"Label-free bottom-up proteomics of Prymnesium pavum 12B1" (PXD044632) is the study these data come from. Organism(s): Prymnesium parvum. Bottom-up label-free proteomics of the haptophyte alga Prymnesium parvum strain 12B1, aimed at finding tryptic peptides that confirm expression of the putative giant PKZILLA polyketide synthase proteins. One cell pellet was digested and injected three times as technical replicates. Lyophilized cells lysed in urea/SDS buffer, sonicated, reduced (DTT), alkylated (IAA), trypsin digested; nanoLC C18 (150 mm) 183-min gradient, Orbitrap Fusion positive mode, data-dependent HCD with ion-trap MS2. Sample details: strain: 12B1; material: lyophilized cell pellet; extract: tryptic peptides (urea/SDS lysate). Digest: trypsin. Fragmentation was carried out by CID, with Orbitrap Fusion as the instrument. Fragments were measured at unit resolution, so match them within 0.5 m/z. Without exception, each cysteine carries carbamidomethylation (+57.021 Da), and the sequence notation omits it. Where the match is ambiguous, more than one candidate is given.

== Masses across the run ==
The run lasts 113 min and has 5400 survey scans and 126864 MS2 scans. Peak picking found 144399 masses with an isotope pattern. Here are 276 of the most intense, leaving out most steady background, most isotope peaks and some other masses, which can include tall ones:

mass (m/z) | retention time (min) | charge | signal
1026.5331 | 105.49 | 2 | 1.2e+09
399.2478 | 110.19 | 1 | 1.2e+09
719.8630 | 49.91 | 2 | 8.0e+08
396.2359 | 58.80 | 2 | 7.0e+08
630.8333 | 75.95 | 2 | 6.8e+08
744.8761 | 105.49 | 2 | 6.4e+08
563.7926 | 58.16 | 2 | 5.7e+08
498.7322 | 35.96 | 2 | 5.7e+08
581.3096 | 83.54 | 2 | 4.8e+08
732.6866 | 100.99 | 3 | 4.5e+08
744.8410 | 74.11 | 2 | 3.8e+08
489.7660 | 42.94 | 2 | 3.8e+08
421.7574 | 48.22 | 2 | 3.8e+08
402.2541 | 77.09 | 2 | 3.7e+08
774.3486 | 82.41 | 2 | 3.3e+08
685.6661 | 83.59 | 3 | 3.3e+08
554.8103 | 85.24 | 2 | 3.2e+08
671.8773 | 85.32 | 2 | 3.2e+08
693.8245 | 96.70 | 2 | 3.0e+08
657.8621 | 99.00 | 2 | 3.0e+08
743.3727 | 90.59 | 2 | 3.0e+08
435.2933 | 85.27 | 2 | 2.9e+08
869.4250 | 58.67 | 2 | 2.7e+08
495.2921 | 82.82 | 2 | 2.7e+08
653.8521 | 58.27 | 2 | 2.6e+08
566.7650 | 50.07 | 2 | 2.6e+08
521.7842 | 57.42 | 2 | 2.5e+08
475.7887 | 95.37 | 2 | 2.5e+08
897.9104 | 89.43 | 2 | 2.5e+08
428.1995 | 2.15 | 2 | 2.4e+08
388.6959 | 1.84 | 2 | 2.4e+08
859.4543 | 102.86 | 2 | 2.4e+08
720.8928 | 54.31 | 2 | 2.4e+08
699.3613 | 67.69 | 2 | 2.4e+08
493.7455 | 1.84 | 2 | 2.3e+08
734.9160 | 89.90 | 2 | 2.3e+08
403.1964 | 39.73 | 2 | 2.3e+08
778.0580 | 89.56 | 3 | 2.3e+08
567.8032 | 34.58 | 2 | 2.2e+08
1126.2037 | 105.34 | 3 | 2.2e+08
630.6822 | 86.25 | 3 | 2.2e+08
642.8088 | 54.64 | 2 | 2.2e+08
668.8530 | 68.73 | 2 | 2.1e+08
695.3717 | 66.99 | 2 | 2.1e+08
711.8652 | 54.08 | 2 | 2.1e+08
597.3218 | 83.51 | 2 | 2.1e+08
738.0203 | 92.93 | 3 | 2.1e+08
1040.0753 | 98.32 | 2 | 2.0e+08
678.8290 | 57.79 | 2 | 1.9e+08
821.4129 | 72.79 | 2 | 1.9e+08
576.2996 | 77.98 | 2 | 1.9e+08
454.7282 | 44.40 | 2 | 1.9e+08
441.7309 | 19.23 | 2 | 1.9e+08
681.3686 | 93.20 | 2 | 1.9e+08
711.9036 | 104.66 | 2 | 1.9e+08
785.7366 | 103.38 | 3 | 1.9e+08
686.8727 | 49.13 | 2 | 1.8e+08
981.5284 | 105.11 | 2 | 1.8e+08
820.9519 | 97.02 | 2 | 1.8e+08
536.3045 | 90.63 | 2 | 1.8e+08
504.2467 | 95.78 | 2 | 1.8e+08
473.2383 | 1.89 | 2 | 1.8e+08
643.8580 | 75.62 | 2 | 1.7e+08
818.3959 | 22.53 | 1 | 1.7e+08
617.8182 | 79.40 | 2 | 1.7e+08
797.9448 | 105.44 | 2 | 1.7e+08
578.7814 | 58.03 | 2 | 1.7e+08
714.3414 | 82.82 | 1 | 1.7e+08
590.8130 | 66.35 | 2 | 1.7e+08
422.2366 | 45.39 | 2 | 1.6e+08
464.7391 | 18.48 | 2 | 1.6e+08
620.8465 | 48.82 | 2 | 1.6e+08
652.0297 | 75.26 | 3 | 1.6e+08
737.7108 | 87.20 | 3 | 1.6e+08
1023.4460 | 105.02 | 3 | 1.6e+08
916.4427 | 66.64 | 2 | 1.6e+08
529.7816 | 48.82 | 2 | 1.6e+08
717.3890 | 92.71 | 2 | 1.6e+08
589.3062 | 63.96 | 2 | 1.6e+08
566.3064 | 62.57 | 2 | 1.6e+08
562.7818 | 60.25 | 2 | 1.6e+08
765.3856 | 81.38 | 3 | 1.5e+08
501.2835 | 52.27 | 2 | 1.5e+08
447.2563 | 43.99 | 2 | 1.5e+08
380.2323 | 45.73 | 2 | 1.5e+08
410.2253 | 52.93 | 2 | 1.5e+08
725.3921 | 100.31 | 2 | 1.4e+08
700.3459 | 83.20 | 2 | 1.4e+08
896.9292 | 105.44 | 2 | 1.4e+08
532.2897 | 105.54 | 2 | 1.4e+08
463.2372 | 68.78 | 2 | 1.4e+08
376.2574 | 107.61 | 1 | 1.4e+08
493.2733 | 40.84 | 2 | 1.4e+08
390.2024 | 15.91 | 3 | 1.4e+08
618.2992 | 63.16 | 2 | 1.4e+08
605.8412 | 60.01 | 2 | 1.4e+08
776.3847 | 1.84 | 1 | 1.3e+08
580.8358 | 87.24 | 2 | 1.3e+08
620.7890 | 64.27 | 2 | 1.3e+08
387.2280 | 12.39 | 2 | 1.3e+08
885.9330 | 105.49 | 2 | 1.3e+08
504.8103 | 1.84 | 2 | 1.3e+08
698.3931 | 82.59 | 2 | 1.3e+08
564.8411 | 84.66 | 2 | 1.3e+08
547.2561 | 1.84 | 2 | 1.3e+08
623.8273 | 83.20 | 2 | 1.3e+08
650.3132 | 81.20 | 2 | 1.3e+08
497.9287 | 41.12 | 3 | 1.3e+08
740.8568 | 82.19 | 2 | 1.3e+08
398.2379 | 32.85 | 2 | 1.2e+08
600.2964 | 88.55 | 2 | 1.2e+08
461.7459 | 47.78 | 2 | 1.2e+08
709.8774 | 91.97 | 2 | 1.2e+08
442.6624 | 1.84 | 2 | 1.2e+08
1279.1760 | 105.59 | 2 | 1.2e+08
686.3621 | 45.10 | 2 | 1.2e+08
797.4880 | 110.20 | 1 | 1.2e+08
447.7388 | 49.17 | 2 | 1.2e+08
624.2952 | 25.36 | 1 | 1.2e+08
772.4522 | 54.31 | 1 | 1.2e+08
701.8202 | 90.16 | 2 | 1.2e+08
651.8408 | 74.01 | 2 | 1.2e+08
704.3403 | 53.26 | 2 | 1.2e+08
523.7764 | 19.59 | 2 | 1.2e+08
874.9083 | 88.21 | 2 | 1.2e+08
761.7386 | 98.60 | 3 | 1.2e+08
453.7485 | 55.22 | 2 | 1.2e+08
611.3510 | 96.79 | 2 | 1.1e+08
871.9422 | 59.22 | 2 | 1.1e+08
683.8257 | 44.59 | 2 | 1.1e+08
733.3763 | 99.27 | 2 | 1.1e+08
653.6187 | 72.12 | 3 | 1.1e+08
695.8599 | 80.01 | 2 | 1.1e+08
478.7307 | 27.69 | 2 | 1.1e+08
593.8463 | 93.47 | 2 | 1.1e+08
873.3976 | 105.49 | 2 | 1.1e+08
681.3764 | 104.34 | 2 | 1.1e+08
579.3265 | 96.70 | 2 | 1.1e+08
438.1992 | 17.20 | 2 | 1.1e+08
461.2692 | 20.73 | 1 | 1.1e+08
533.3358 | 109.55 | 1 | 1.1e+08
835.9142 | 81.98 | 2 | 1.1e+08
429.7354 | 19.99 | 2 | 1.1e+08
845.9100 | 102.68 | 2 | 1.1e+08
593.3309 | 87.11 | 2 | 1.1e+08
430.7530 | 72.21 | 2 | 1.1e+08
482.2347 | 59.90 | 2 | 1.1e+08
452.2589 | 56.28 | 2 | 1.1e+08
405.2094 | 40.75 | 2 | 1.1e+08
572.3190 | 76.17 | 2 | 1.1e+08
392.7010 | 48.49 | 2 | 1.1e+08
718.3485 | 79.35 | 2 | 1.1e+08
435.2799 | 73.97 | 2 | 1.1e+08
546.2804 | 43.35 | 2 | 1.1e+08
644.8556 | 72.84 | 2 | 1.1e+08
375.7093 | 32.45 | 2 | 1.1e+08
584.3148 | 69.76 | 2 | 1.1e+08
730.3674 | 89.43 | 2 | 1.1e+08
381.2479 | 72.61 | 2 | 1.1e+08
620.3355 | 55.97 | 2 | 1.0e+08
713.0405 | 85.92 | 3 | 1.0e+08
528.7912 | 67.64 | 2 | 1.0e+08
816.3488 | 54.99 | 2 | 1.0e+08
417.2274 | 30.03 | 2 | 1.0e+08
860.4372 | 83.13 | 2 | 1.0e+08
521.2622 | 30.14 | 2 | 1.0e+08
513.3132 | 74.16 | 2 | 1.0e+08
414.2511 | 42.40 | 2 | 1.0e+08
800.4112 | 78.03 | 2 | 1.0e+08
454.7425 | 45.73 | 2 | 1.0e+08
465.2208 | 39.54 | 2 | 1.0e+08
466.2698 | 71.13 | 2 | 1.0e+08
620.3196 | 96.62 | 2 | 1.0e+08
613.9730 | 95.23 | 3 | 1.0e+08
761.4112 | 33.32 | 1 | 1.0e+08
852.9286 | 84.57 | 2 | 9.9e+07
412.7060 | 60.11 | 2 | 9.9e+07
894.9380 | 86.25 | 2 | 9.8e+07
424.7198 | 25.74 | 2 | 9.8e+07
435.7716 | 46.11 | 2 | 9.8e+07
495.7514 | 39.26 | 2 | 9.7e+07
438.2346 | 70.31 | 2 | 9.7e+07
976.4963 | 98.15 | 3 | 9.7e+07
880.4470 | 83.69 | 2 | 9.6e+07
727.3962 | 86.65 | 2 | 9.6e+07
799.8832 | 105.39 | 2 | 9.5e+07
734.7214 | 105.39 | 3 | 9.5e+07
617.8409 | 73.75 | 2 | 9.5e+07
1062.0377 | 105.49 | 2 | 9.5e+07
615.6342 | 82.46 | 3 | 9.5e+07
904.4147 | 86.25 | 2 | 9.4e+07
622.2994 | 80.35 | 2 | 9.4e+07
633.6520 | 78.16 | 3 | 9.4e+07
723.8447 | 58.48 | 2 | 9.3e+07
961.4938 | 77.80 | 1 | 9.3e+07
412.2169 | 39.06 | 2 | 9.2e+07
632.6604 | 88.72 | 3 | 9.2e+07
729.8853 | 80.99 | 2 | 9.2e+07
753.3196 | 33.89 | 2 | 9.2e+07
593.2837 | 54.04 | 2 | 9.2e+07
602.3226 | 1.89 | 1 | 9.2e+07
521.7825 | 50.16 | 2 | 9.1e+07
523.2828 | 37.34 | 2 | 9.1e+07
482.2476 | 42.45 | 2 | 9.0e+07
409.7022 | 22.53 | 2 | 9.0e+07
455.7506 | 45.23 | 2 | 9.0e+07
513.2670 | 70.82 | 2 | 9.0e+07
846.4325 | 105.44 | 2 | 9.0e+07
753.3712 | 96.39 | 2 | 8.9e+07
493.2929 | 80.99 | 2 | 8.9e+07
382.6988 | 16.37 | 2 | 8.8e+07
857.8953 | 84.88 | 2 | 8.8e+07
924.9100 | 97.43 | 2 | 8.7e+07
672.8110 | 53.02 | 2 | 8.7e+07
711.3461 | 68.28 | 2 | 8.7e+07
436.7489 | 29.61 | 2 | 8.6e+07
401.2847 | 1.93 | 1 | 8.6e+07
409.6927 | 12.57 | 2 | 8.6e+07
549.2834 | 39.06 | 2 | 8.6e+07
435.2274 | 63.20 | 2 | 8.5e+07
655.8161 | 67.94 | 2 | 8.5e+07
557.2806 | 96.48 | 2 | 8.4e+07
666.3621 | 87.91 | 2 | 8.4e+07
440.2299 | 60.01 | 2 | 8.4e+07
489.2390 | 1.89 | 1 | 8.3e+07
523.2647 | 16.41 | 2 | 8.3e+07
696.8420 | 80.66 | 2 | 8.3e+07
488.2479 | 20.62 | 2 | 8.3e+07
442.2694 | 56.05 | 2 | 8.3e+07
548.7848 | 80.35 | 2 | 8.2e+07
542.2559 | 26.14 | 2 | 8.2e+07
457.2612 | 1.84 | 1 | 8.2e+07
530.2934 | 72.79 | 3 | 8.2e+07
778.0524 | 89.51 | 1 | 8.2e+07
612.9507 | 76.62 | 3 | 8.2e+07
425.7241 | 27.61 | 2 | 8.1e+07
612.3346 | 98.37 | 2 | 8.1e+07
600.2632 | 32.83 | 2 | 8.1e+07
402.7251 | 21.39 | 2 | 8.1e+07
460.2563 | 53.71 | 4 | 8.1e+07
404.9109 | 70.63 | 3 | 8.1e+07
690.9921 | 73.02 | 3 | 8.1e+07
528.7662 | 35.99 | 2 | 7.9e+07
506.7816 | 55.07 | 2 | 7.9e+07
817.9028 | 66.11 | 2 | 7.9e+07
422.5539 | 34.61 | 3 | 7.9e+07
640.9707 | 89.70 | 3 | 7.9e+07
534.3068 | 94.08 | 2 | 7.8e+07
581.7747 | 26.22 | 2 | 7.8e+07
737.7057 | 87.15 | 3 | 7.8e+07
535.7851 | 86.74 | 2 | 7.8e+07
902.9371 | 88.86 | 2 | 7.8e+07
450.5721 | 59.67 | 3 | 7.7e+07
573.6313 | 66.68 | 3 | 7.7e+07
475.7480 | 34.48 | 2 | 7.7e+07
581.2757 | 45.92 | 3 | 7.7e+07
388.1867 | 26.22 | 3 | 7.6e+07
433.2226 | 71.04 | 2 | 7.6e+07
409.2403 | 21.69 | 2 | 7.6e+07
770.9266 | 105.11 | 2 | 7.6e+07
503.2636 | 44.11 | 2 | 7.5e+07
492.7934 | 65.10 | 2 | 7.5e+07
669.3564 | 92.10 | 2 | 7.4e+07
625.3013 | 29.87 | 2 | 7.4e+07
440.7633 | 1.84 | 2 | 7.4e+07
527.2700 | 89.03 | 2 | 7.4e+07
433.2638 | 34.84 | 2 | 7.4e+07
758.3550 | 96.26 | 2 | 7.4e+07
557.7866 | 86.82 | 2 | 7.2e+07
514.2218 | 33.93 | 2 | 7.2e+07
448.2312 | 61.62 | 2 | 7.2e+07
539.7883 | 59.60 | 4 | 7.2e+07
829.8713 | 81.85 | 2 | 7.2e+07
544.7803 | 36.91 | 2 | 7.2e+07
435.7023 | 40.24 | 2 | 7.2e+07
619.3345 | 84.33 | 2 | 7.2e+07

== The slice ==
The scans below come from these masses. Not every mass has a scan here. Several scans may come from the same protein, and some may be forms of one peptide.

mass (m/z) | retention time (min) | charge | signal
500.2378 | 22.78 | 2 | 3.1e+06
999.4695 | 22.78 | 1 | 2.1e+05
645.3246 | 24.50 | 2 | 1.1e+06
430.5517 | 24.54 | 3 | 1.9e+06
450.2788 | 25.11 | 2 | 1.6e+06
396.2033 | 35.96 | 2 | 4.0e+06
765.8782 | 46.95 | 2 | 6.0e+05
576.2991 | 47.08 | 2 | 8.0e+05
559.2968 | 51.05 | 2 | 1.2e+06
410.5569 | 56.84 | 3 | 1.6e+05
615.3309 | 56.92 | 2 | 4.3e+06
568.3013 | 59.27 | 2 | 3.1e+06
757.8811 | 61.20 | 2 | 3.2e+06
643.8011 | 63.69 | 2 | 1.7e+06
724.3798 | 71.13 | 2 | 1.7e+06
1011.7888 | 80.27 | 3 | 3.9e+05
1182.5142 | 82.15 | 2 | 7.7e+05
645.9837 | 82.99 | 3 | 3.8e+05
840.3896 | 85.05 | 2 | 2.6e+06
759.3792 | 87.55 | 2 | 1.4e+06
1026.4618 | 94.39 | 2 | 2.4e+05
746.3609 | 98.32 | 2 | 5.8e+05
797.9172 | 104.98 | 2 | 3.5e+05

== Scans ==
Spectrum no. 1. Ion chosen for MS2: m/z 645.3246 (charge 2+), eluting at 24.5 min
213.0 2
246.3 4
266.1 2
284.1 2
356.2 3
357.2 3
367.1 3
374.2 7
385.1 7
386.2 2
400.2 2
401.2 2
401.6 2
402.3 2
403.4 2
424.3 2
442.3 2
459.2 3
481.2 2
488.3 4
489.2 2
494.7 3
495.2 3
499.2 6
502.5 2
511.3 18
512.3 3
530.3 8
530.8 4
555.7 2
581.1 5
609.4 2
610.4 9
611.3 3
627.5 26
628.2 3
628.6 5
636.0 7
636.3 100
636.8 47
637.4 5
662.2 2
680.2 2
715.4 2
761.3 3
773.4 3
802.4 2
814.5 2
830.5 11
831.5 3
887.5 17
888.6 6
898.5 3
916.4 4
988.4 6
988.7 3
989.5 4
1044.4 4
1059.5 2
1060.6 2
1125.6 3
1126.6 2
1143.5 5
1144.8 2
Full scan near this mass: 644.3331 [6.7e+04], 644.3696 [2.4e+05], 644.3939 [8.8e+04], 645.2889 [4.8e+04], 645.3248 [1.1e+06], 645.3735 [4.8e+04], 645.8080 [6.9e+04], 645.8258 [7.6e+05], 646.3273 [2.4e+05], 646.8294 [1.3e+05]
Fragment assignments: 246.3 (y2), 374.2 (y3), 511.3 (y4), 610.4 (y5), 773.4 (y6), 830.5 (y7), 887.5 (y8), 988.7 (y9), 494.7 (y9++), 1059.5 (y10), 530.3 (y10++), 916.4 (b9), 1044.4 (b10), 1143.5 (b11), 356.2 (y3-H2O), 357.2 (y3-NH3), 213.0 (b2-H2O), 284.1 (b3-H2O), 385.1 (b4-H2O), 442.3 (b5-H2O), 499.2 (b6-H2O), 662.2 (b7-H2O), 761.3 (b8-H2O), 898.5 (b9-H2O), 1125.6 (b11-H2O), 636.3 (parent-H2O++), 512.3 (y4 iso1), 611.3 (y5 iso1), 831.5 (y7 iso1), 888.6 (y8 iso1), 1060.6 (y10 iso1)
Peptide call: ETATGGYVHQVK (confident, 99%)

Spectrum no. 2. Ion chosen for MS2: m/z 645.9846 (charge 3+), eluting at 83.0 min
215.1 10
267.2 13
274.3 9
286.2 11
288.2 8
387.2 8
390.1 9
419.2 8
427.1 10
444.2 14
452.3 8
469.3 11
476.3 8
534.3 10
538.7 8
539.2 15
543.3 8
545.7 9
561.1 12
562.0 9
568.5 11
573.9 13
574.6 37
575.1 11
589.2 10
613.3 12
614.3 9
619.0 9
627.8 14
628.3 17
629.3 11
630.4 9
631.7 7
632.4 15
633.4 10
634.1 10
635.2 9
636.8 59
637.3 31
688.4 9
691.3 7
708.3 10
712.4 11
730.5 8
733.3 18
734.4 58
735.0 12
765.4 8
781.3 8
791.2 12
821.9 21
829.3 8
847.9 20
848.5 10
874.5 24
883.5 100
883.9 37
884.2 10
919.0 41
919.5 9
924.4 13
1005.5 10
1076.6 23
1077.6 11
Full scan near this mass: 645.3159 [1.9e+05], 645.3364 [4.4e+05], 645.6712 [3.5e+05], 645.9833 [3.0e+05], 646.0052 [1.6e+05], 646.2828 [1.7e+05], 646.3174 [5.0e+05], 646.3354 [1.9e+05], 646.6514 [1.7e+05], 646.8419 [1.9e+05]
Fragment assignments: 274.3 (y5++), 691.3 (y12++), 734.4 (y13++), 791.2 (y14++), 847.9 (y15++), 883.5 (y16++), 919.0 (y17++), 613.3 (y17+++), 469.3 (b5), 444.2 (b9++), 452.3 (b5-NH3)
Peptide call: VAANLSDESGKWMEGITK (confident, 99%)

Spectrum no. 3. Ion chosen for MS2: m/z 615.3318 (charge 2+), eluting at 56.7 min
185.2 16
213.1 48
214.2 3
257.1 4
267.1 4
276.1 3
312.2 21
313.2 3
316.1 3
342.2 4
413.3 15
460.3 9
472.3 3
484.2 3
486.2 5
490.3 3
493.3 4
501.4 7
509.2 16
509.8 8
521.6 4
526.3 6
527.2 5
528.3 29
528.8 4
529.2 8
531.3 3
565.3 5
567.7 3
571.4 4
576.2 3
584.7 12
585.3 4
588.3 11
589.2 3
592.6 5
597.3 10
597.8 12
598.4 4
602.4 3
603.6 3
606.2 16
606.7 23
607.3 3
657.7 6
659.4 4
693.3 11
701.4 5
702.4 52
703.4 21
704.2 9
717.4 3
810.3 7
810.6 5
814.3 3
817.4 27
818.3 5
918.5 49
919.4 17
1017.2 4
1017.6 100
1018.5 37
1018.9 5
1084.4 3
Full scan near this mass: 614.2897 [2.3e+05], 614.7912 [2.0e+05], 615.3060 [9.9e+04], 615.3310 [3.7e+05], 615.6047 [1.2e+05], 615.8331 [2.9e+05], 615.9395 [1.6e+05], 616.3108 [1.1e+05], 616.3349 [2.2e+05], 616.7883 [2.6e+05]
Fragment assignments: 276.1 (y2), 490.3 (y4), 702.4 (y6), 817.4 (y7), 918.5 (y8), 1017.6 (y9), 509.2 (y9++), 213.1 (b2), 312.2 (b3), 413.3 (b4), 528.3 (b5), 472.3 (y4-H2O), 588.3 (y5-NH3), 185.2 (a2), 606.2 (parent-H2O++), 589.2 (y5-NH3 iso1), 703.4 (y6 iso1), 818.3 (y7 iso1), 919.4 (y8 iso1), 1018.5 (y9 iso1)
Peptide call: IVVTDPDTIEK (confident, 99%)

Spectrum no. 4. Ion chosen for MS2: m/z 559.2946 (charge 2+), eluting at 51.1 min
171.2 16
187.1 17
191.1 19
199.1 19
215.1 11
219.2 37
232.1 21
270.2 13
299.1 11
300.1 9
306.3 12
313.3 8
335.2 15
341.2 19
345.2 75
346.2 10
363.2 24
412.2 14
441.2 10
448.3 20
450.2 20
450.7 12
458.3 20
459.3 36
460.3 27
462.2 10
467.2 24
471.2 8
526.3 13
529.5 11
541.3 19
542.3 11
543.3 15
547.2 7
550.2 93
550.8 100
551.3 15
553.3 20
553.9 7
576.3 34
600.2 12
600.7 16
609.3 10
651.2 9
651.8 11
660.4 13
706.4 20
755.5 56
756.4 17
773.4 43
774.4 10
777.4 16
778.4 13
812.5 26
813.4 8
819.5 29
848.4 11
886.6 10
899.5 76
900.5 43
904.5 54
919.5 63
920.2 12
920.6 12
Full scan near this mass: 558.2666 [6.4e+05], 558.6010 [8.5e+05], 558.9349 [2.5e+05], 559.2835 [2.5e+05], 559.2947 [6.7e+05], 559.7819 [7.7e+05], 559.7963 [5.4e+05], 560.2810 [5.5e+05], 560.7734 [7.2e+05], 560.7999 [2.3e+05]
Fragment assignments: 345.2 (y3), 458.3 (y4), 529.5 (y5), 755.5 (y7), 812.5 (y8), 899.5 (y9), 450.2 (y9++), 219.2 (b2), 306.3 (b3), 363.2 (b4), 660.4 (b7), 773.4 (b8), 191.1 (a2), 335.2 (a4), 550.8 (parent-H2O++), 756.4 (y7 iso1), 774.4 (b8 iso1), 813.4 (y8 iso1), 900.5 (y9 iso1)
Peptide call: FASGPEALPTK (confident, 99%)

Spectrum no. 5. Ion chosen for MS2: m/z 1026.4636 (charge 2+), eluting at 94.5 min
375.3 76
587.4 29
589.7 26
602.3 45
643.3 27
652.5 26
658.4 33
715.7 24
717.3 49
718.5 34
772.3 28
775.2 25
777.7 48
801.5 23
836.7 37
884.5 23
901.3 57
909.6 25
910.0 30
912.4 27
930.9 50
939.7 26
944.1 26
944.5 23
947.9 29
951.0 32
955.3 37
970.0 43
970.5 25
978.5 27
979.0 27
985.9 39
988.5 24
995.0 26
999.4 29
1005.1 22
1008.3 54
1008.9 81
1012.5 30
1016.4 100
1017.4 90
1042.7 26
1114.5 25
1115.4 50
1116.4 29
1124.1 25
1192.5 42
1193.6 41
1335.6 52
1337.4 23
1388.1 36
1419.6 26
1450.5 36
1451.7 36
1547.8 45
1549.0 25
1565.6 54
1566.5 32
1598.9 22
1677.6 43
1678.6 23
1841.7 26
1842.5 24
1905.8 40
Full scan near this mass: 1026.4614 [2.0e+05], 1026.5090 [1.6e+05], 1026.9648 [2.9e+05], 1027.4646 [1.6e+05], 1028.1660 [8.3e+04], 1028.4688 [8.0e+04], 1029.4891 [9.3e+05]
Fragment assignments: 375.3 (y3), 587.4 (y5), 658.4 (y6), 772.3 (y7), 901.3 (y8), 1016.4 (y9), 1115.4 (y10), 1335.6 (y12), 1450.5 (y13), 1565.6 (y14), 1841.7 (y16), 970.0 (y17++), 602.3 (b5), 717.3 (b6), 1677.6 (b15), 1905.8 (b17), 884.5 (y8-NH3), 999.4 (y9-NH3), 912.4 (y16-H2O++), 909.6 (a8), 1116.4 (y10 iso1), 1451.7 (y13 iso1), 1566.5 (y14 iso1)
Peptide call: LPYIDDGYVDENAPDPMK (confident, 99%)

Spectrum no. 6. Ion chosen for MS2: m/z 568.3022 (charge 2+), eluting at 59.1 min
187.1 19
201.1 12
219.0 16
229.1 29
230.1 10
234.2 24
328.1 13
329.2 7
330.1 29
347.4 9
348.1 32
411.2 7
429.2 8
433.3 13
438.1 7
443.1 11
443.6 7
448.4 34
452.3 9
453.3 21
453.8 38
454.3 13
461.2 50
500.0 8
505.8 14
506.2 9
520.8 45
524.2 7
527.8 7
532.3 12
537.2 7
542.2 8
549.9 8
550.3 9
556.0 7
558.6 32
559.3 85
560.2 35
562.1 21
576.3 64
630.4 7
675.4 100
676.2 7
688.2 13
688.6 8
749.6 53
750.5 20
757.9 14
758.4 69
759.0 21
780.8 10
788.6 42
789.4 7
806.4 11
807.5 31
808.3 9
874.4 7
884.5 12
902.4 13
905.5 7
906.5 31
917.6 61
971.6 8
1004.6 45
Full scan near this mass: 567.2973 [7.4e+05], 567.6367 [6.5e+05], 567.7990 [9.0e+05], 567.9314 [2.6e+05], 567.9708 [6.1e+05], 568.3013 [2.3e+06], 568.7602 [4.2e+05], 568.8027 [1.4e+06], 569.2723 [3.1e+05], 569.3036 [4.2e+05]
Fragment assignments: 234.2 (y2), 347.4 (y3), 448.4 (y4), 576.3 (y5), 675.4 (y6), 788.6 (y7), 917.6 (y8), 1004.6 (y9), 219.0 (b2), 348.1 (b3), 461.2 (b4), 688.2 (b6), 789.4 (b7), 902.4 (b8), 201.1 (b2-H2O), 330.1 (b3-H2O), 443.1 (b4-H2O), 542.2 (b5-H2O), 884.5 (b8-H2O), 971.6 (b9-H2O), 433.3 (a4), 874.4 (a8), 559.3 (parent-H2O++)
Peptide call: MSELVQTISK (confident, 99%)

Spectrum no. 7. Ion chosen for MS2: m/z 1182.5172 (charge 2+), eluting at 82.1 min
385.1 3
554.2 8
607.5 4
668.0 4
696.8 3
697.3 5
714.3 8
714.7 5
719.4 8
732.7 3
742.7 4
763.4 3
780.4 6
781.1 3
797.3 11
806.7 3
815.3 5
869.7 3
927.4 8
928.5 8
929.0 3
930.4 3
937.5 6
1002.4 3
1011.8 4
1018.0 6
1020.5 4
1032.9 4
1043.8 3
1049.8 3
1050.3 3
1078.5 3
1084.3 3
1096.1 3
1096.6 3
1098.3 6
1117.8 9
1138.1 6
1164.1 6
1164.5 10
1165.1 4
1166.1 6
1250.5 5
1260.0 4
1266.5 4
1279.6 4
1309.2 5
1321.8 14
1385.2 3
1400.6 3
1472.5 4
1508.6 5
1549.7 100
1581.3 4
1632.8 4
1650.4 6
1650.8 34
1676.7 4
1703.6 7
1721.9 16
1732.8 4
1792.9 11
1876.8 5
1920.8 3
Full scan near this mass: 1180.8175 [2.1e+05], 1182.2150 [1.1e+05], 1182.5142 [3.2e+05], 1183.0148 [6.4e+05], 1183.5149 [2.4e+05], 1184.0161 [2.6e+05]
Fragment assignments: 719.4 (y6), 1020.5 (y9), 1250.5 (y11), 1321.8 (y12), 1549.7 (y14), 1650.8 (y15), 1721.9 (y16), 1792.9 (y17), 1920.8 (y18), 1018.0 (y19++), 714.3 (b7), 815.3 (b8), 1876.8 (b18), 1632.8 (y15-H2O), 554.2 (b5-H2O), 697.3 (b7-NH3), 797.3 (b8-H2O), 1096.6 (b11-H2O), 1117.8 (y21++ or y10-H2O)
Peptide call: EAENQAATPMADDDSVCADIIK (confident, 99%)

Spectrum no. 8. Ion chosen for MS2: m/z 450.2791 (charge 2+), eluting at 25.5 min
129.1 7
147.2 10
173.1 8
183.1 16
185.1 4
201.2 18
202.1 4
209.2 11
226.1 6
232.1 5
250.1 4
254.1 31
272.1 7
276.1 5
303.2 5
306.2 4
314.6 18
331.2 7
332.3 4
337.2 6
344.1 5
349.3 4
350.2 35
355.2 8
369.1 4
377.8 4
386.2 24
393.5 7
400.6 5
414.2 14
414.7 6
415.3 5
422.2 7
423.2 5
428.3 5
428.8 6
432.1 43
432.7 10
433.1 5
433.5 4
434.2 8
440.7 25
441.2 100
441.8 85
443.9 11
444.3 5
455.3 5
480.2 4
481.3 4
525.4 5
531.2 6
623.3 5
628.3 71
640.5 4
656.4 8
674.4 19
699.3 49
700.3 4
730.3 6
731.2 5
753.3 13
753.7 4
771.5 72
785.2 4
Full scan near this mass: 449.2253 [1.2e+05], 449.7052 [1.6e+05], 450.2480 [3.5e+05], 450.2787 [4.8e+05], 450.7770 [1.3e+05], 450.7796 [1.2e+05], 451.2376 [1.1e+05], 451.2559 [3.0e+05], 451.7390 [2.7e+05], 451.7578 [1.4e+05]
Fragment assignments: 147.2 (y1), 331.2 (y3), 674.4 (y6), 771.5 (y7), 386.2 (y7++), 226.1 (b2), 640.5 (b6), 753.3 (b7), 129.1 (y1-H2O), 656.4 (y6-H2O), 209.2 (b2-NH3), 422.2 (b4-H2O), 623.3 (b6-NH3), 441.2 (parent-H2O++)
Peptide call: KPTLEAIK (confident, 99%)

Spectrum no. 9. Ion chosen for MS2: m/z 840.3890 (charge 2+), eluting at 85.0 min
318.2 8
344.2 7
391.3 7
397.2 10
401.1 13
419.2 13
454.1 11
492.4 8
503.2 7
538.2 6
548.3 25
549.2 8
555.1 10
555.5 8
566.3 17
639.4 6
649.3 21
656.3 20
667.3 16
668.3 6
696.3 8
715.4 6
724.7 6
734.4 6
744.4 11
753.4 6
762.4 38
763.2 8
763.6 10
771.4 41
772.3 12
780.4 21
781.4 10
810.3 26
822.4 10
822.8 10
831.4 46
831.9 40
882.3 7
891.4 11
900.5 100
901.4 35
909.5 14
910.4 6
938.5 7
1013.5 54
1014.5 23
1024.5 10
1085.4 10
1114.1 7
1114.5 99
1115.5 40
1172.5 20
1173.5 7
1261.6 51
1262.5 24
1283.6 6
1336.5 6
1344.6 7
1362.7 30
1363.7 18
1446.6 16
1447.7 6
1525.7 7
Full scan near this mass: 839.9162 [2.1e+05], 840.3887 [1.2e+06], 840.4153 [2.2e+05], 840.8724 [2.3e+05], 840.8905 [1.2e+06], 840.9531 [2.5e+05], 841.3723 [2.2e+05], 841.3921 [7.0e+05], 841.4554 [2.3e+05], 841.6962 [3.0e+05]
Fragment assignments: 397.2 (y3), 454.1 (y4), 555.5 (y5), 656.3 (y6), 771.4 (y7), 900.5 (y8), 1013.5 (y9), 1114.5 (y10), 1261.6 (y11), 1362.7 (y12), 1525.7 (y13), 318.2 (b3), 419.2 (b4), 566.3 (b5), 667.3 (b6), 780.4 (b7), 909.5 (b8), 1024.5 (b9), 1283.6 (b12), 1446.6 (b13), 753.4 (y7-H2O), 882.3 (y8-H2O), 1344.6 (y12-H2O), 401.1 (b4-H2O), 548.3 (b5-H2O), 649.3 (b6-H2O), 762.4 (b7-H2O), 891.4 (b8-H2O), 391.3 (a4), 831.4 (parent-H2O++), 549.2 (b5-H2O iso1), 668.3 (b6 iso1), 763.2 (b7-H2O iso1), 772.3 (y7 iso1), 781.4 (b7 iso1), 901.4 (y8 iso1), 910.4 (b8 iso1), 1014.5 (y9 iso1), 1115.5 (y10 iso1), 1262.5 (y11 iso1), 1363.7 (y12 iso1), 1447.7 (b13 iso1)
Peptide call: GPYTFTIEDTTGYSK (confident, 99%)

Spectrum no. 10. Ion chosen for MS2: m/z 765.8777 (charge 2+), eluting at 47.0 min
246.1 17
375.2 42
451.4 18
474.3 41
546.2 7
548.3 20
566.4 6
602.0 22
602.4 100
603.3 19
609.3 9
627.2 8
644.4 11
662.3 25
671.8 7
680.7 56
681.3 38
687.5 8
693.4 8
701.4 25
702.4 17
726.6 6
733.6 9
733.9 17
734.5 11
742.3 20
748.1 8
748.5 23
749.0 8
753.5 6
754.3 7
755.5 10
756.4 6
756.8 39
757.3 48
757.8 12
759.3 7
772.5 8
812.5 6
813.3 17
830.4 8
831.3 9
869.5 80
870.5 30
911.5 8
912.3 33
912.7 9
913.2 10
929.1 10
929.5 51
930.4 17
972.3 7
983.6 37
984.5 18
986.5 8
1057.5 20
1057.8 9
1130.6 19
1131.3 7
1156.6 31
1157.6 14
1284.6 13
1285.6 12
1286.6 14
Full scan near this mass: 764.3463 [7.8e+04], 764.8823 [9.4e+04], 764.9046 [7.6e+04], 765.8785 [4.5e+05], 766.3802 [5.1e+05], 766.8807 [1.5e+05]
Fragment assignments: 246.1 (y2), 375.2 (y3), 474.3 (y4), 602.4 (y5), 701.4 (y6), 772.5 (y7), 869.5 (y8), 983.6 (y9), 1130.6 (y10), 680.7 (y12++), 548.3 (b5), 662.3 (b6), 759.3 (b7), 830.4 (b8), 929.5 (b9), 1057.5 (b10), 1156.6 (b11), 754.3 (y7-H2O), 755.5 (y7-NH3), 671.8 (y12-H2O++), 644.4 (b6-H2O), 742.3 (b7-NH3), 812.5 (b8-H2O), 813.3 (b8-NH3), 911.5 (b9-H2O), 757.3 (parent-H2O++), 603.3 (y5 iso1), 870.5 (y8 iso1), 930.4 (b9 iso1), 984.5 (y9 iso1), 1157.6 (b11 iso1)
Peptide call: AVTEM(ox)NPAVQVEAR (confident, 99%)

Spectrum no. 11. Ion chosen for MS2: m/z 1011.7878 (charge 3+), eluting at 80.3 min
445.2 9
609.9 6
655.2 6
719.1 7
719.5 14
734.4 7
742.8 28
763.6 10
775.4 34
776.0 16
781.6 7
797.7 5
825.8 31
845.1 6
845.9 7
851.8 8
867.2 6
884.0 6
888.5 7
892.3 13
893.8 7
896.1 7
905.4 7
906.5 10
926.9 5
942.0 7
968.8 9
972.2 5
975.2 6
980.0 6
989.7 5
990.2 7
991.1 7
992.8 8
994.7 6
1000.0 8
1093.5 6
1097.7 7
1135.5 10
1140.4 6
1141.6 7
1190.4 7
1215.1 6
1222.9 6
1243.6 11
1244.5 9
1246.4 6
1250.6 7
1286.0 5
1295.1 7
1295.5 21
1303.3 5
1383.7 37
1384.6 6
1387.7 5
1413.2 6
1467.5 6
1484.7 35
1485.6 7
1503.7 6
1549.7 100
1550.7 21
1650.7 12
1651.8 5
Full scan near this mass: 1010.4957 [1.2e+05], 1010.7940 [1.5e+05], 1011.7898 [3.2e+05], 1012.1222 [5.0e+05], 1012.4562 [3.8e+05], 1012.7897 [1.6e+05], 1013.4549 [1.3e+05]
Compared with scan 7, the neutral mass is about 669.32 Da heavier. Recurring here: that scan's y6, y11, y14 and y15. Shifted by that mass: that scan's b7 to 1383.7 (b13 here), b8 to 1484.7 (b14 here).
Fragment assignments: 719.5 (y6), 905.4 (y8), 1135.5 (y10), 1250.6 (y11), 1549.7 (y14), 775.4 (y14++), 1650.7 (y15), 825.8 (y15++), 1295.1 (y24++), 445.2 (b4), 1383.7 (b13), 1484.7 (b14), 742.8 (b14++), 892.3 (b17++), 1384.6 (b13 iso1), 1485.6 (b14 iso1), 1550.7 (y14 iso1), 1651.8 (y15 iso1)
Peptide call: IESDPKEAENQAATPMADDDSVCADIIK (fairly confident, 90%)

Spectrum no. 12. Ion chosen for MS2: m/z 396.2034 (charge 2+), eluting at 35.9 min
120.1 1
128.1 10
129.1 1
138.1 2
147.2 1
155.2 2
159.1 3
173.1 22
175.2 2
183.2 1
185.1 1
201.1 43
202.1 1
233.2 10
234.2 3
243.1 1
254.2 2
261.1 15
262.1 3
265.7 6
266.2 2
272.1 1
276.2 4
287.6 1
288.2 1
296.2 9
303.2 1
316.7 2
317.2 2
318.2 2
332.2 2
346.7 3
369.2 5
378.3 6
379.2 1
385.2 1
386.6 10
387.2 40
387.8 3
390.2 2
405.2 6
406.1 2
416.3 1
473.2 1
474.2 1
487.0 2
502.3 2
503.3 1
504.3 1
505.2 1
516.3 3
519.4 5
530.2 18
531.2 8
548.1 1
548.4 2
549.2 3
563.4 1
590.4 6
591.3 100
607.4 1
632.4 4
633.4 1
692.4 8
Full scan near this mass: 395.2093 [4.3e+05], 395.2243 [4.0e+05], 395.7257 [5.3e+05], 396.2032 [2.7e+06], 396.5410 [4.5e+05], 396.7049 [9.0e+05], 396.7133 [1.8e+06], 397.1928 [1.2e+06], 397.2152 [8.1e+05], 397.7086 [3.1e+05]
Fragment assignments: 175.2 (y1), 266.2 (y5++), 261.1 (b2), 405.2 (b4), 369.2 (y3-H2O), 233.2 (a2), 406.1 (b4 iso1)
Peptide call: FLGSPDR (leaning, 65%); else another sequence or form (doubtful, 35%)

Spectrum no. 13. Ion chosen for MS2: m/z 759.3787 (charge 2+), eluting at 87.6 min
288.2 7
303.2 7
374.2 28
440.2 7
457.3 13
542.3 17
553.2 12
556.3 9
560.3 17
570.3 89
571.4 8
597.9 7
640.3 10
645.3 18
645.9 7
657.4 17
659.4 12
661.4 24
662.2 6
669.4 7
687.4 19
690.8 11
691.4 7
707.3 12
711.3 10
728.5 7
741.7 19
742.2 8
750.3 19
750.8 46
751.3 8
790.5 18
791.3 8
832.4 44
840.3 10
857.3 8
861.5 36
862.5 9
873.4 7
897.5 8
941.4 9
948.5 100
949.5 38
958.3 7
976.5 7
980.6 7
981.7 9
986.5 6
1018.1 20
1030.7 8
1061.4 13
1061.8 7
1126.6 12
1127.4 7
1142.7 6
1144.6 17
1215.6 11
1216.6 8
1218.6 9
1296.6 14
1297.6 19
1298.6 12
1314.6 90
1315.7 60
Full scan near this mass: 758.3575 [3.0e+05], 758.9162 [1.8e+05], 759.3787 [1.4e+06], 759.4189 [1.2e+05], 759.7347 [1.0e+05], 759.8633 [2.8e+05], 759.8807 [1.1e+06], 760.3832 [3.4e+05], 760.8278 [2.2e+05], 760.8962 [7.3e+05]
Fragment assignments: 303.2 (y3), 374.2 (y4), 560.3 (y5), 661.4 (y6), 790.5 (y7), 861.5 (y8), 948.5 (y9), 1061.4 (y10), 645.3 (y12++), 457.3 (b4), 570.3 (b5), 657.4 (b6), 728.5 (b7), 857.3 (b8), 1144.6 (b10), 1215.6 (b11), 1314.6 (b12), 440.2 (b4-NH3), 553.2 (b5-NH3), 640.3 (b6-NH3), 711.3 (b7-NH3), 840.3 (b8-NH3), 941.4 (b9-NH3), 1126.6 (b10-H2O), 1296.6 (b12-H2O), 1297.6 (b12-NH3), 542.3 (a5 or y5-H2O), 750.8 (parent-H2O++), 571.4 (b5 iso1), 662.2 (y6 iso1), 791.3 (y7 iso1), 862.5 (y8 iso1), 949.5 (y9 iso1), 1127.4 (b10-H2O iso1), 1216.6 (b11 iso1), 1298.6 (b12-NH3 iso1), 1315.7 (b12 iso1)
Peptide call: DINNLSAETWAVKG (confident, 99%)

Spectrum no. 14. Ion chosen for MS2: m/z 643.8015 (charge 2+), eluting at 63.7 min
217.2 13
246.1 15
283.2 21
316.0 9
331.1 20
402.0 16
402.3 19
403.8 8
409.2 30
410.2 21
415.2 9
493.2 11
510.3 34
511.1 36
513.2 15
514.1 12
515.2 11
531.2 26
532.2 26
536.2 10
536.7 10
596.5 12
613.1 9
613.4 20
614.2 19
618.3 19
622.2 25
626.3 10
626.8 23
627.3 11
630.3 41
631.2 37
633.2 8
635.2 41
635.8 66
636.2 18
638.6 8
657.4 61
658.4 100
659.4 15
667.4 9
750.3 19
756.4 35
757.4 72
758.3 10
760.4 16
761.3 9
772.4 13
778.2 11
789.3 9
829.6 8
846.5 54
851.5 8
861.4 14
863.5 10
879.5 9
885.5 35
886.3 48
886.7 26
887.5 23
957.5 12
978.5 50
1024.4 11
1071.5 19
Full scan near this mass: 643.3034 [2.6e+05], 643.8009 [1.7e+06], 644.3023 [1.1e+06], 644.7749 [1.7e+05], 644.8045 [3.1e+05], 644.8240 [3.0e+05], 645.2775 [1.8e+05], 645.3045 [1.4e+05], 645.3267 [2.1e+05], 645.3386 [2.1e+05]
Fragment assignments: 246.1 (y2), 409.2 (y3), 510.3 (y4), 657.4 (y5), 756.4 (y6), 885.5 (y7), 217.2 (b2), 331.1 (b3), 402.3 (b4), 531.2 (b5), 630.3 (b6), 513.2 (b5-H2O), 760.4 (b7-NH3), 861.4 (b8-NH3), 1024.4 (b9-NH3), 635.2 (parent-H2O++), 635.8 (parent-NH3++), 761.3 (b7-NH3 iso1)
Peptide call: TDNAEVFTYAR (confident, 99%)

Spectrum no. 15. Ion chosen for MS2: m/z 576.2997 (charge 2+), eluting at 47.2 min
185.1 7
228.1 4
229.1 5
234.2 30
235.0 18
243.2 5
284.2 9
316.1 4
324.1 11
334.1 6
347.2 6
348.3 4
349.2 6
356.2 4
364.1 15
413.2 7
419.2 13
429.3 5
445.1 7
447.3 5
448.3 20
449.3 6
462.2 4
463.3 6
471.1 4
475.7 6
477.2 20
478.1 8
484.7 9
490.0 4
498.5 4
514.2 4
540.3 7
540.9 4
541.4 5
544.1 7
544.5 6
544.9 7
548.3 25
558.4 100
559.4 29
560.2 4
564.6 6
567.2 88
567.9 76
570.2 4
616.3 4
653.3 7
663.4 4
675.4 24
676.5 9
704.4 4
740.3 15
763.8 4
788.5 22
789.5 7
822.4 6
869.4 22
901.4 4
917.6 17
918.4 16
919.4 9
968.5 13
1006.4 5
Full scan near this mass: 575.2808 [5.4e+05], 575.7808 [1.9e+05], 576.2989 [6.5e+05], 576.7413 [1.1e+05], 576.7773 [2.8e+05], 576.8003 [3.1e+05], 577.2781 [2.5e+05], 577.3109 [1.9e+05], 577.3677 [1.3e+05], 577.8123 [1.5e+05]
Compared with scan 6, the neutral mass is about 16.00 Da heavier. The peaks in common include that scan's y2, y3, y4, y6, y7 and y8. Moved by the same mass: that scan's b2 to 235.0, b3 to 364.1, b4 to 477.2, b6 to 704.4.
Fragment assignments: 234.2 (y2), 347.2 (y3), 448.3 (y4), 675.4 (y6), 788.5 (y7), 917.6 (y8), 235.0 (b2), 364.1 (b3), 477.2 (b4), 704.4 (b6), 901.4 (b8-NH3), 548.3 (a5), 558.4 (y5-H2O or b5-H2O), 567.2 (parent-H2O++), 478.1 (b4 iso1), 676.5 (y6 iso1), 789.5 (y7 iso1)
Peptide call: M(ox)SELVQTISK (confident, 99%)

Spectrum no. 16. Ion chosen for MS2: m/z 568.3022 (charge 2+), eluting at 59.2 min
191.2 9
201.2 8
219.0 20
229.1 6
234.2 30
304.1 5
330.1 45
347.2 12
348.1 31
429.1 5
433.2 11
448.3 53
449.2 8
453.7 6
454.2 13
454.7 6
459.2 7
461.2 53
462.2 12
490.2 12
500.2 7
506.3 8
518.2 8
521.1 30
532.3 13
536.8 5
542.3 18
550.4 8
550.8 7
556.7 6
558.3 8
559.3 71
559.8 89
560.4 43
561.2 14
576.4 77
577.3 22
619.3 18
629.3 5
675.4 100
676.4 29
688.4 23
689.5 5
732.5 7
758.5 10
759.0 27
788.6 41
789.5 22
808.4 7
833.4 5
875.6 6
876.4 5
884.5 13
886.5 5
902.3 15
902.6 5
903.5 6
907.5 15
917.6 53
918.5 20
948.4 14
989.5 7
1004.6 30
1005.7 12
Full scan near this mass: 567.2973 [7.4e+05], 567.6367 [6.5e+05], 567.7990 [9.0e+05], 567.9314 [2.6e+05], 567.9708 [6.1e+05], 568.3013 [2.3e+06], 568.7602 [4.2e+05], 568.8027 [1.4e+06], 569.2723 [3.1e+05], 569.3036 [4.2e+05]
Same precursor as scan 6 and at about the same time. The peaks in common include that scan's y2, y3, y4, y5, y6, y7, y8 and y9.
Fragment assignments: 234.2 (y2), 347.2 (y3), 448.3 (y4), 576.4 (y5), 675.4 (y6), 788.6 (y7), 917.6 (y8), 459.2 (y8++), 1004.6 (y9), 219.0 (b2), 348.1 (b3), 461.2 (b4), 688.4 (b6), 902.6 (b8), 989.5 (b9), 558.3 (y5-H2O), 201.2 (b2-H2O), 330.1 (b3-H2O), 542.3 (b5-H2O), 884.5 (b8-H2O), 191.2 (a2), 433.2 (a4), 532.3 (a5), 559.8 (parent-H2O++), 449.2 (y4 iso1), 462.2 (b4 iso1), 577.3 (y5 iso1), 676.4 (y6 iso1), 689.5 (b6 iso1), 789.5 (y7 iso1), 918.5 (y8 iso1), 1005.7 (y9 iso1)
Peptide call: MSELVQTISK (confident, 99%)

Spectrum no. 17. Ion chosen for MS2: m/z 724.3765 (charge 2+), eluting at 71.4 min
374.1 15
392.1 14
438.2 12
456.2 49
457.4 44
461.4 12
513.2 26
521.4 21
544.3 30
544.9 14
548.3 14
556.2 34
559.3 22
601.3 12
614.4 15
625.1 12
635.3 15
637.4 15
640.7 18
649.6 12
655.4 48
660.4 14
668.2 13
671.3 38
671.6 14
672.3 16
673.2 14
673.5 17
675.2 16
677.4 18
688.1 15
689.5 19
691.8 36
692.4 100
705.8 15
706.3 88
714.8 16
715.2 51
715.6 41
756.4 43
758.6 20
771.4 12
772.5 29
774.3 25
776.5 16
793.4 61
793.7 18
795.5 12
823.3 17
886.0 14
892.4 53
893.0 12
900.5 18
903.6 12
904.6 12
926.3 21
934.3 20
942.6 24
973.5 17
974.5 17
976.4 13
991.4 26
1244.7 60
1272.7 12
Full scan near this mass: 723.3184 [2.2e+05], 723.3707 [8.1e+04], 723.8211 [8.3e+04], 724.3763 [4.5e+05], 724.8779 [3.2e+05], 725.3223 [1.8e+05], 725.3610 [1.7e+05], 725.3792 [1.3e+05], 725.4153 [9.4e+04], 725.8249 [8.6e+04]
Fragment assignments: 374.1 (y4), 461.4 (y5), 548.3 (y6), 635.3 (y7), 692.4 (y8), 793.4 (y9), 892.4 (y10), 991.4 (y11), 625.1 (y13++), 556.2 (b5), 655.4 (b6), 756.4 (b7), 900.5 (b9), 1244.7 (b13), 973.5 (y11-H2O), 637.4 (b6-H2O), 795.5 (b8-H2O), 715.2 (parent-H2O++)
Peptide call: AQWAVVTGSSSGIGK (confident, 99%)

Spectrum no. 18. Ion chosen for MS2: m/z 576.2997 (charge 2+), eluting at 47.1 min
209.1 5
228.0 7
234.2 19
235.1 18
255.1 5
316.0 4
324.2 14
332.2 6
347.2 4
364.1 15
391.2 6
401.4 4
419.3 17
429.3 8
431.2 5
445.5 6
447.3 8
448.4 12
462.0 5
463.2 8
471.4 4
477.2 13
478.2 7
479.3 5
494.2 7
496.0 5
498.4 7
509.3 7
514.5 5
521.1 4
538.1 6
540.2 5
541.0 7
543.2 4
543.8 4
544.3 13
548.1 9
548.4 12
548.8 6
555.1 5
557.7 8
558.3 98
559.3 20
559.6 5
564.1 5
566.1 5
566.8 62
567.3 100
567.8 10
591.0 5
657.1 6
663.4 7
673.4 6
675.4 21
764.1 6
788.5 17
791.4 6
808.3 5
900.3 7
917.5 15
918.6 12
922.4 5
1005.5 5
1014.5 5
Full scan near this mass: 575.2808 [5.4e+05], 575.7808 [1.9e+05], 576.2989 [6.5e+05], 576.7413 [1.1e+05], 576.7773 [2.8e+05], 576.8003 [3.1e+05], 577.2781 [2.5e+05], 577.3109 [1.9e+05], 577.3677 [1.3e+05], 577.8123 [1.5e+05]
The same precursor as scan 15 and at about the same time. The peaks in common include that scan's b3, b4, y2, y3, y4, y6, y7 and y8.
Fragment assignments: 234.2 (y2), 347.2 (y3), 448.4 (y4), 675.4 (y6), 788.5 (y7), 917.5 (y8), 235.1 (b2), 364.1 (b3), 477.2 (b4), 1005.5 (b9), 431.2 (y4-NH3), 558.3 (b5-H2O), 567.3 (parent-H2O++)
Peptide call: M(ox)SELVQTISK (confident, 99%)

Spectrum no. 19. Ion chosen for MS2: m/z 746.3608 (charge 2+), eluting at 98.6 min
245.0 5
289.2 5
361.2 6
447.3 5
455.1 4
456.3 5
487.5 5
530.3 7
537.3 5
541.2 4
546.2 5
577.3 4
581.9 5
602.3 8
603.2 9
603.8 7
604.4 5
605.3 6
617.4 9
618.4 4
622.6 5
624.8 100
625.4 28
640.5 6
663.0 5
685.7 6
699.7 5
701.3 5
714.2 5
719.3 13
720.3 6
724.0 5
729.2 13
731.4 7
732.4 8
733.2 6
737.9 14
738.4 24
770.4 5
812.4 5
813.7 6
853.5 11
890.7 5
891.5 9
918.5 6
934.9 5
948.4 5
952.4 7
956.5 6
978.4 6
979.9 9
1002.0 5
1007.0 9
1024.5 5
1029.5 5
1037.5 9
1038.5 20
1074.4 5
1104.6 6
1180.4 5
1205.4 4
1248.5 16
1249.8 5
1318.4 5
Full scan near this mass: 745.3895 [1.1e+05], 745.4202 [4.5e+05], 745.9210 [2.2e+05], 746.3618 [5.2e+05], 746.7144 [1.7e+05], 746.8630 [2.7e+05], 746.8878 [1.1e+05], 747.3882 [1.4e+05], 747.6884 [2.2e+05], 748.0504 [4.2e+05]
Fragment assignments: 1037.5 (y9), 624.8 (y11++), 245.0 (b2), 455.1 (b4), 602.3 (b5), 731.4 (b6)
Peptide call: DEPIFEDTVGELK (fairly confident, 90%)

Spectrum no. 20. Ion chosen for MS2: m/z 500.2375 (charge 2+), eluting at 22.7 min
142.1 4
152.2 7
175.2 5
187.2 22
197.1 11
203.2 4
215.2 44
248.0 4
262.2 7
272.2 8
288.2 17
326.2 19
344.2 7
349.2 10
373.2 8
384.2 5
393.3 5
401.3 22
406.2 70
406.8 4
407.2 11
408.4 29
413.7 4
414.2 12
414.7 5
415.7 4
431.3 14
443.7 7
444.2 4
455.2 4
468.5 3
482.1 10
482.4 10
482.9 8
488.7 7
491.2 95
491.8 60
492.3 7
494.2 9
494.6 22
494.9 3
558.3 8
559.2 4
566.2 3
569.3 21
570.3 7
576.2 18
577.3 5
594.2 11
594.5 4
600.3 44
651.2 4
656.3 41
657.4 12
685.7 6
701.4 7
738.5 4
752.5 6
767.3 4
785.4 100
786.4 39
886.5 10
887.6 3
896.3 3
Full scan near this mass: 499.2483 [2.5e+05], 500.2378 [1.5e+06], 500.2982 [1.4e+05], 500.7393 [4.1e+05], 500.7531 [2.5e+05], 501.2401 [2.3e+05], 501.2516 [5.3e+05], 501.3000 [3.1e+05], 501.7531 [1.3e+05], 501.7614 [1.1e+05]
Fragment assignments: 175.2 (y1), 262.2 (y2), 349.2 (y3), 406.2 (y4), 569.3 (y5), 656.3 (y6), 785.4 (y7), 393.3 (y7++), 886.5 (y8), 215.2 (b2), 344.2 (b3), 431.3 (b4), 594.2 (b5), 651.2 (b6), 738.5 (b7), 767.3 (y7-H2O), 197.1 (b2-H2O), 326.2 (b3-H2O), 576.2 (b5-H2O), 187.2 (a2), 491.2 (parent-H2O++), 570.3 (y5 iso1), 577.3 (b5-H2O iso1), 657.4 (y6 iso1), 786.4 (y7 iso1), 887.6 (y8 iso1)
Peptide call: LTESYGSSR (confident, 99%)

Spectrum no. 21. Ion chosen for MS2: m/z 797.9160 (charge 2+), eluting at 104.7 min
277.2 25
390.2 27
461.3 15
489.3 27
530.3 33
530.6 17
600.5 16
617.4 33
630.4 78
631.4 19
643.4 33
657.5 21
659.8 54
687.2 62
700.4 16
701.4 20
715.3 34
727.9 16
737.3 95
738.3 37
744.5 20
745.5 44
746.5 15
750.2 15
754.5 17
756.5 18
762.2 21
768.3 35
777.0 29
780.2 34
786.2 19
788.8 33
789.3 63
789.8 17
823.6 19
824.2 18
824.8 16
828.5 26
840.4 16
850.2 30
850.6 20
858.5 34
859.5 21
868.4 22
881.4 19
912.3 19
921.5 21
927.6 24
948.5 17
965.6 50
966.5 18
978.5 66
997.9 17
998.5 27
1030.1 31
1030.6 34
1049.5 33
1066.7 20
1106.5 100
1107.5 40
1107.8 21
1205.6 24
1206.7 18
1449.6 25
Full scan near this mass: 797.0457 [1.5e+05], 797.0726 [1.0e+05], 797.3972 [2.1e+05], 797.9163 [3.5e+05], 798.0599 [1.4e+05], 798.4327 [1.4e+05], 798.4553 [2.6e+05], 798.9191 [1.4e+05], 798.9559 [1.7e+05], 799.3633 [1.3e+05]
Fragment assignments: 737.3 (y6), 850.2 (y7), 921.5 (y8), 978.5 (y9), 1049.5 (y10), 1106.5 (y11), 1205.6 (y12), 659.8 (y13++), 277.2 (b2), 390.2 (b3), 489.3 (b4), 617.4 (b6), 745.5 (b8), 858.5 (b9), 840.4 (b9-H2O), 461.3 (y8++ or a4), 789.3 (parent-H2O++), 738.3 (y6 iso1), 746.5 (b8 iso1), 859.5 (b9 iso1), 1107.5 (y11 iso1), 1206.7 (y12 iso1)
Peptide call: YLLVGAGAIGCEMLK (confident, 99%)

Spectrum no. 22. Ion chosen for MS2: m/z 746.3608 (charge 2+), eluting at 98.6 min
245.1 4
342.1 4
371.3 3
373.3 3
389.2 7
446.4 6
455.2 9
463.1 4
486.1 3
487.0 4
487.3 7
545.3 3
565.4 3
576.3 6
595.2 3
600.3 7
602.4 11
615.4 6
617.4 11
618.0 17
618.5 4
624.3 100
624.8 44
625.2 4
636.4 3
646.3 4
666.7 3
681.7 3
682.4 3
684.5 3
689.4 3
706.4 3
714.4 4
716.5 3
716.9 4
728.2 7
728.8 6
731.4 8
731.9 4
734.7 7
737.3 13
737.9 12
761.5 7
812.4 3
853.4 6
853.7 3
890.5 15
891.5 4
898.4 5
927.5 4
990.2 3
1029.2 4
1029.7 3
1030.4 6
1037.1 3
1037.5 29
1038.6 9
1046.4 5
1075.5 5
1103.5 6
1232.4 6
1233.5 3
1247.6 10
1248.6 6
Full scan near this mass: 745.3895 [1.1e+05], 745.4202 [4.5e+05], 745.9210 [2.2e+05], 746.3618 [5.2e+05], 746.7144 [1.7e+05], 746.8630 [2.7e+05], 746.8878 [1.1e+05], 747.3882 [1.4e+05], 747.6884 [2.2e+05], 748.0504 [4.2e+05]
Same precursor as scan 19 and at about the same time. Shared peaks include that scan's b2, b4, b5, b6 and y9.
Fragment assignments: 389.2 (y3), 446.4 (y4), 545.3 (y5), 761.5 (y7), 890.5 (y8), 1037.5 (y9), 1247.6 (y11), 624.3 (y11++), 245.1 (b2), 342.1 (b3), 455.2 (b4), 602.4 (b5), 731.4 (b6), 1046.4 (b9), 1103.5 (b10), 371.3 (y3-H2O), 1075.5 (a10), 737.3 (parent-H2O++), 891.5 (y8 iso1), 1038.6 (y9 iso1), 1248.6 (y11 iso1)
Peptide call: DEPIFEDTVGELK (confident, 99%)

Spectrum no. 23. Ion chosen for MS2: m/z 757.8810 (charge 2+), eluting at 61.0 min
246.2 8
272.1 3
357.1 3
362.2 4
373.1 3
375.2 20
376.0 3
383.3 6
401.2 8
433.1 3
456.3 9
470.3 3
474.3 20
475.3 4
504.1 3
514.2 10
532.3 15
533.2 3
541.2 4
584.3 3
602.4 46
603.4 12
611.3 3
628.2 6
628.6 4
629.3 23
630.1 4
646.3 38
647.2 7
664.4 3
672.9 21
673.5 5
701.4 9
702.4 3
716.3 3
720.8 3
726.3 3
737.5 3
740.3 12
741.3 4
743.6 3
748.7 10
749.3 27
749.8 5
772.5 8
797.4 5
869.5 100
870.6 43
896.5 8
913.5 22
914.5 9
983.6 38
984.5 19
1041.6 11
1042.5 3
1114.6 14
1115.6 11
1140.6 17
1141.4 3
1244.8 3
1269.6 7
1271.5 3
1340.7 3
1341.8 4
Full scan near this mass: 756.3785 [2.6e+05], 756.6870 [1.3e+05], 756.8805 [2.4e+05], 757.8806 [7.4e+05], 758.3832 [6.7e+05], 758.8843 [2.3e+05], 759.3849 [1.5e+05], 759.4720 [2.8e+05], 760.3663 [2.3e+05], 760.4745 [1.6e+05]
Against scan 10, this peptide measures about 15.99 Da lighter. Shared peaks include scan 10's y2, y3, y4, y5, y6, y7, y8 and y9. Moved by the same mass: scan 10's b5 to 532.3, b6 to 646.3, b9 to 913.5, b10 to 1041.6, b11 to 1140.6.
Fragment assignments: 246.2 (y2), 375.2 (y3), 474.3 (y4), 602.4 (y5), 701.4 (y6), 772.5 (y7), 869.5 (y8), 983.6 (y9), 1114.6 (y10), 672.9 (y12++), 272.1 (b3), 401.2 (b4), 532.3 (b5), 646.3 (b6), 913.5 (b9), 1041.6 (b10), 1140.6 (b11), 1269.6 (b12), 1340.7 (b13), 456.3 (y4-H2O), 584.3 (y5-H2O), 383.3 (b4-H2O), 514.2 (b5-H2O), 629.3 (b6-NH3), 726.3 (b7-NH3), 797.4 (b8-NH3), 896.5 (b9-NH3), 748.7 (parent-H2O++), 376.0 (y3 iso1), 475.3 (y4 iso1), 533.2 (b5 iso1), 603.4 (y5 iso1), 630.1 (b6-NH3 iso1), 647.2 (b6 iso1), 702.4 (y6 iso1), 870.6 (y8 iso1), 914.5 (b9 iso1), 984.5 (y9 iso1), 1042.5 (b10 iso1), 1115.6 (y10 iso1)
Peptide call: AVTEMNPAVQVEAR (confident, 99%)

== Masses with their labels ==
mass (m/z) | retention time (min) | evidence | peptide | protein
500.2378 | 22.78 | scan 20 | LTESYGSSR | E1 ubiquitin-activating enzyme (A0AB34IAK8)
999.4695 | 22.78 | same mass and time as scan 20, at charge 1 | LTESYGSSR | E1 ubiquitin-activating enzyme (A0AB34IAK8)
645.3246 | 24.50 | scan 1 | ETATGGYVHQVK | E1 ubiquitin-activating enzyme (A0AB34IAK8)
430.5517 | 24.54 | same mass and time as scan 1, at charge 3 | ETATGGYVHQVK | E1 ubiquitin-activating enzyme (A0AB34IAK8)
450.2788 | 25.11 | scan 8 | KPTLEAIK | E1 ubiquitin-activating enzyme (A0AB34IAK8)
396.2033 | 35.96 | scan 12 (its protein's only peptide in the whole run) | FLGSPDR (uncertain) | ATP-dependent transporter ycf16 (A0AB34IQR4), if the peptide is right (rests on one peptide)
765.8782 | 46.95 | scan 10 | AVTEM(ox)NPAVQVEAR | E1 ubiquitin-activating enzyme (A0AB34IAK8)
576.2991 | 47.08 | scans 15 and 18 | M(ox)SELVQTISK | E1 ubiquitin-activating enzyme (A0AB34IAK8)
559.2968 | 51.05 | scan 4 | FASGPEALPTK | 3-ketodihydrosphingosine reductase (A0AB34JMW5)
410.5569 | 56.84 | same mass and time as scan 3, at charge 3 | IVVTDPDTIEK | E1 ubiquitin-activating enzyme (A0AB34IAK8)
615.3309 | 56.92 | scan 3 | IVVTDPDTIEK | E1 ubiquitin-activating enzyme (A0AB34IAK8)
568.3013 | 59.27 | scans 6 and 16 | MSELVQTISK | E1 ubiquitin-activating enzyme (A0AB34IAK8)
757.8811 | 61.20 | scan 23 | AVTEMNPAVQVEAR | E1 ubiquitin-activating enzyme (A0AB34IAK8)
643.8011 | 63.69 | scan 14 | TDNAEVFTYAR | ER membrane protein complex subunit 2 (A0AB34JD48)
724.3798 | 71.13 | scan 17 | AQWAVVTGSSSGIGK | 3-ketodihydrosphingosine reductase (A0AB34JMW5)
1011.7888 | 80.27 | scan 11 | IESDPKEAENQAATPMADDDSVCADIIK | E1 ubiquitin-activating enzyme (A0AB34IAK8)
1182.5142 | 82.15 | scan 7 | EAENQAATPMADDDSVCADIIK | E1 ubiquitin-activating enzyme (A0AB34IAK8)
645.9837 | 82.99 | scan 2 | VAANLSDESGKWMEGITK | 3-ketodihydrosphingosine reductase (A0AB34JMW5)
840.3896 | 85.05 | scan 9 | GPYTFTIEDTTGYSK | E1 ubiquitin-activating enzyme (A0AB34IAK8)
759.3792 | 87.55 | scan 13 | DINNLSAETWAVKG | E1 ubiquitin-activating enzyme (A0AB34IAK8)
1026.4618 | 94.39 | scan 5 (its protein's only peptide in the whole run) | LPYIDDGYVDENAPDPMK | Clathrin light chain (A0AB34J3E3) (rests on one peptide)
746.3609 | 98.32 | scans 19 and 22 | DEPIFEDTVGELK | 3-ketodihydrosphingosine reductase (A0AB34JMW5)
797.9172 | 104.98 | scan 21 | YLLVGAGAIGCEMLK | E1 ubiquitin-activating enzyme (A0AB34IAK8)

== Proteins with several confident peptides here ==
- Scans 1, 3, 6, 7, 8, 9, 10, 11, 13, 15, 16, 18, 20, 21 and 23: 11 peptides of E1 ubiquitin-activating enzyme (AB1Y20_016609, A0AB34IAK8). These scans cover residues 285-311, 486-500, 515-525, 550-563, 627-635, 697-704, 818-845, 1027-1036 and 1071-1084 of its 1084 residues.
- Scans 2, 4, 17, 19 and 22: 4 peptides of 3-ketodihydrosphingosine reductase (AB1Y20_017705, A0AB34JMW5). These scans cover residues 44-58, 77-89, 100-117 and 255-265 of its 323 residues.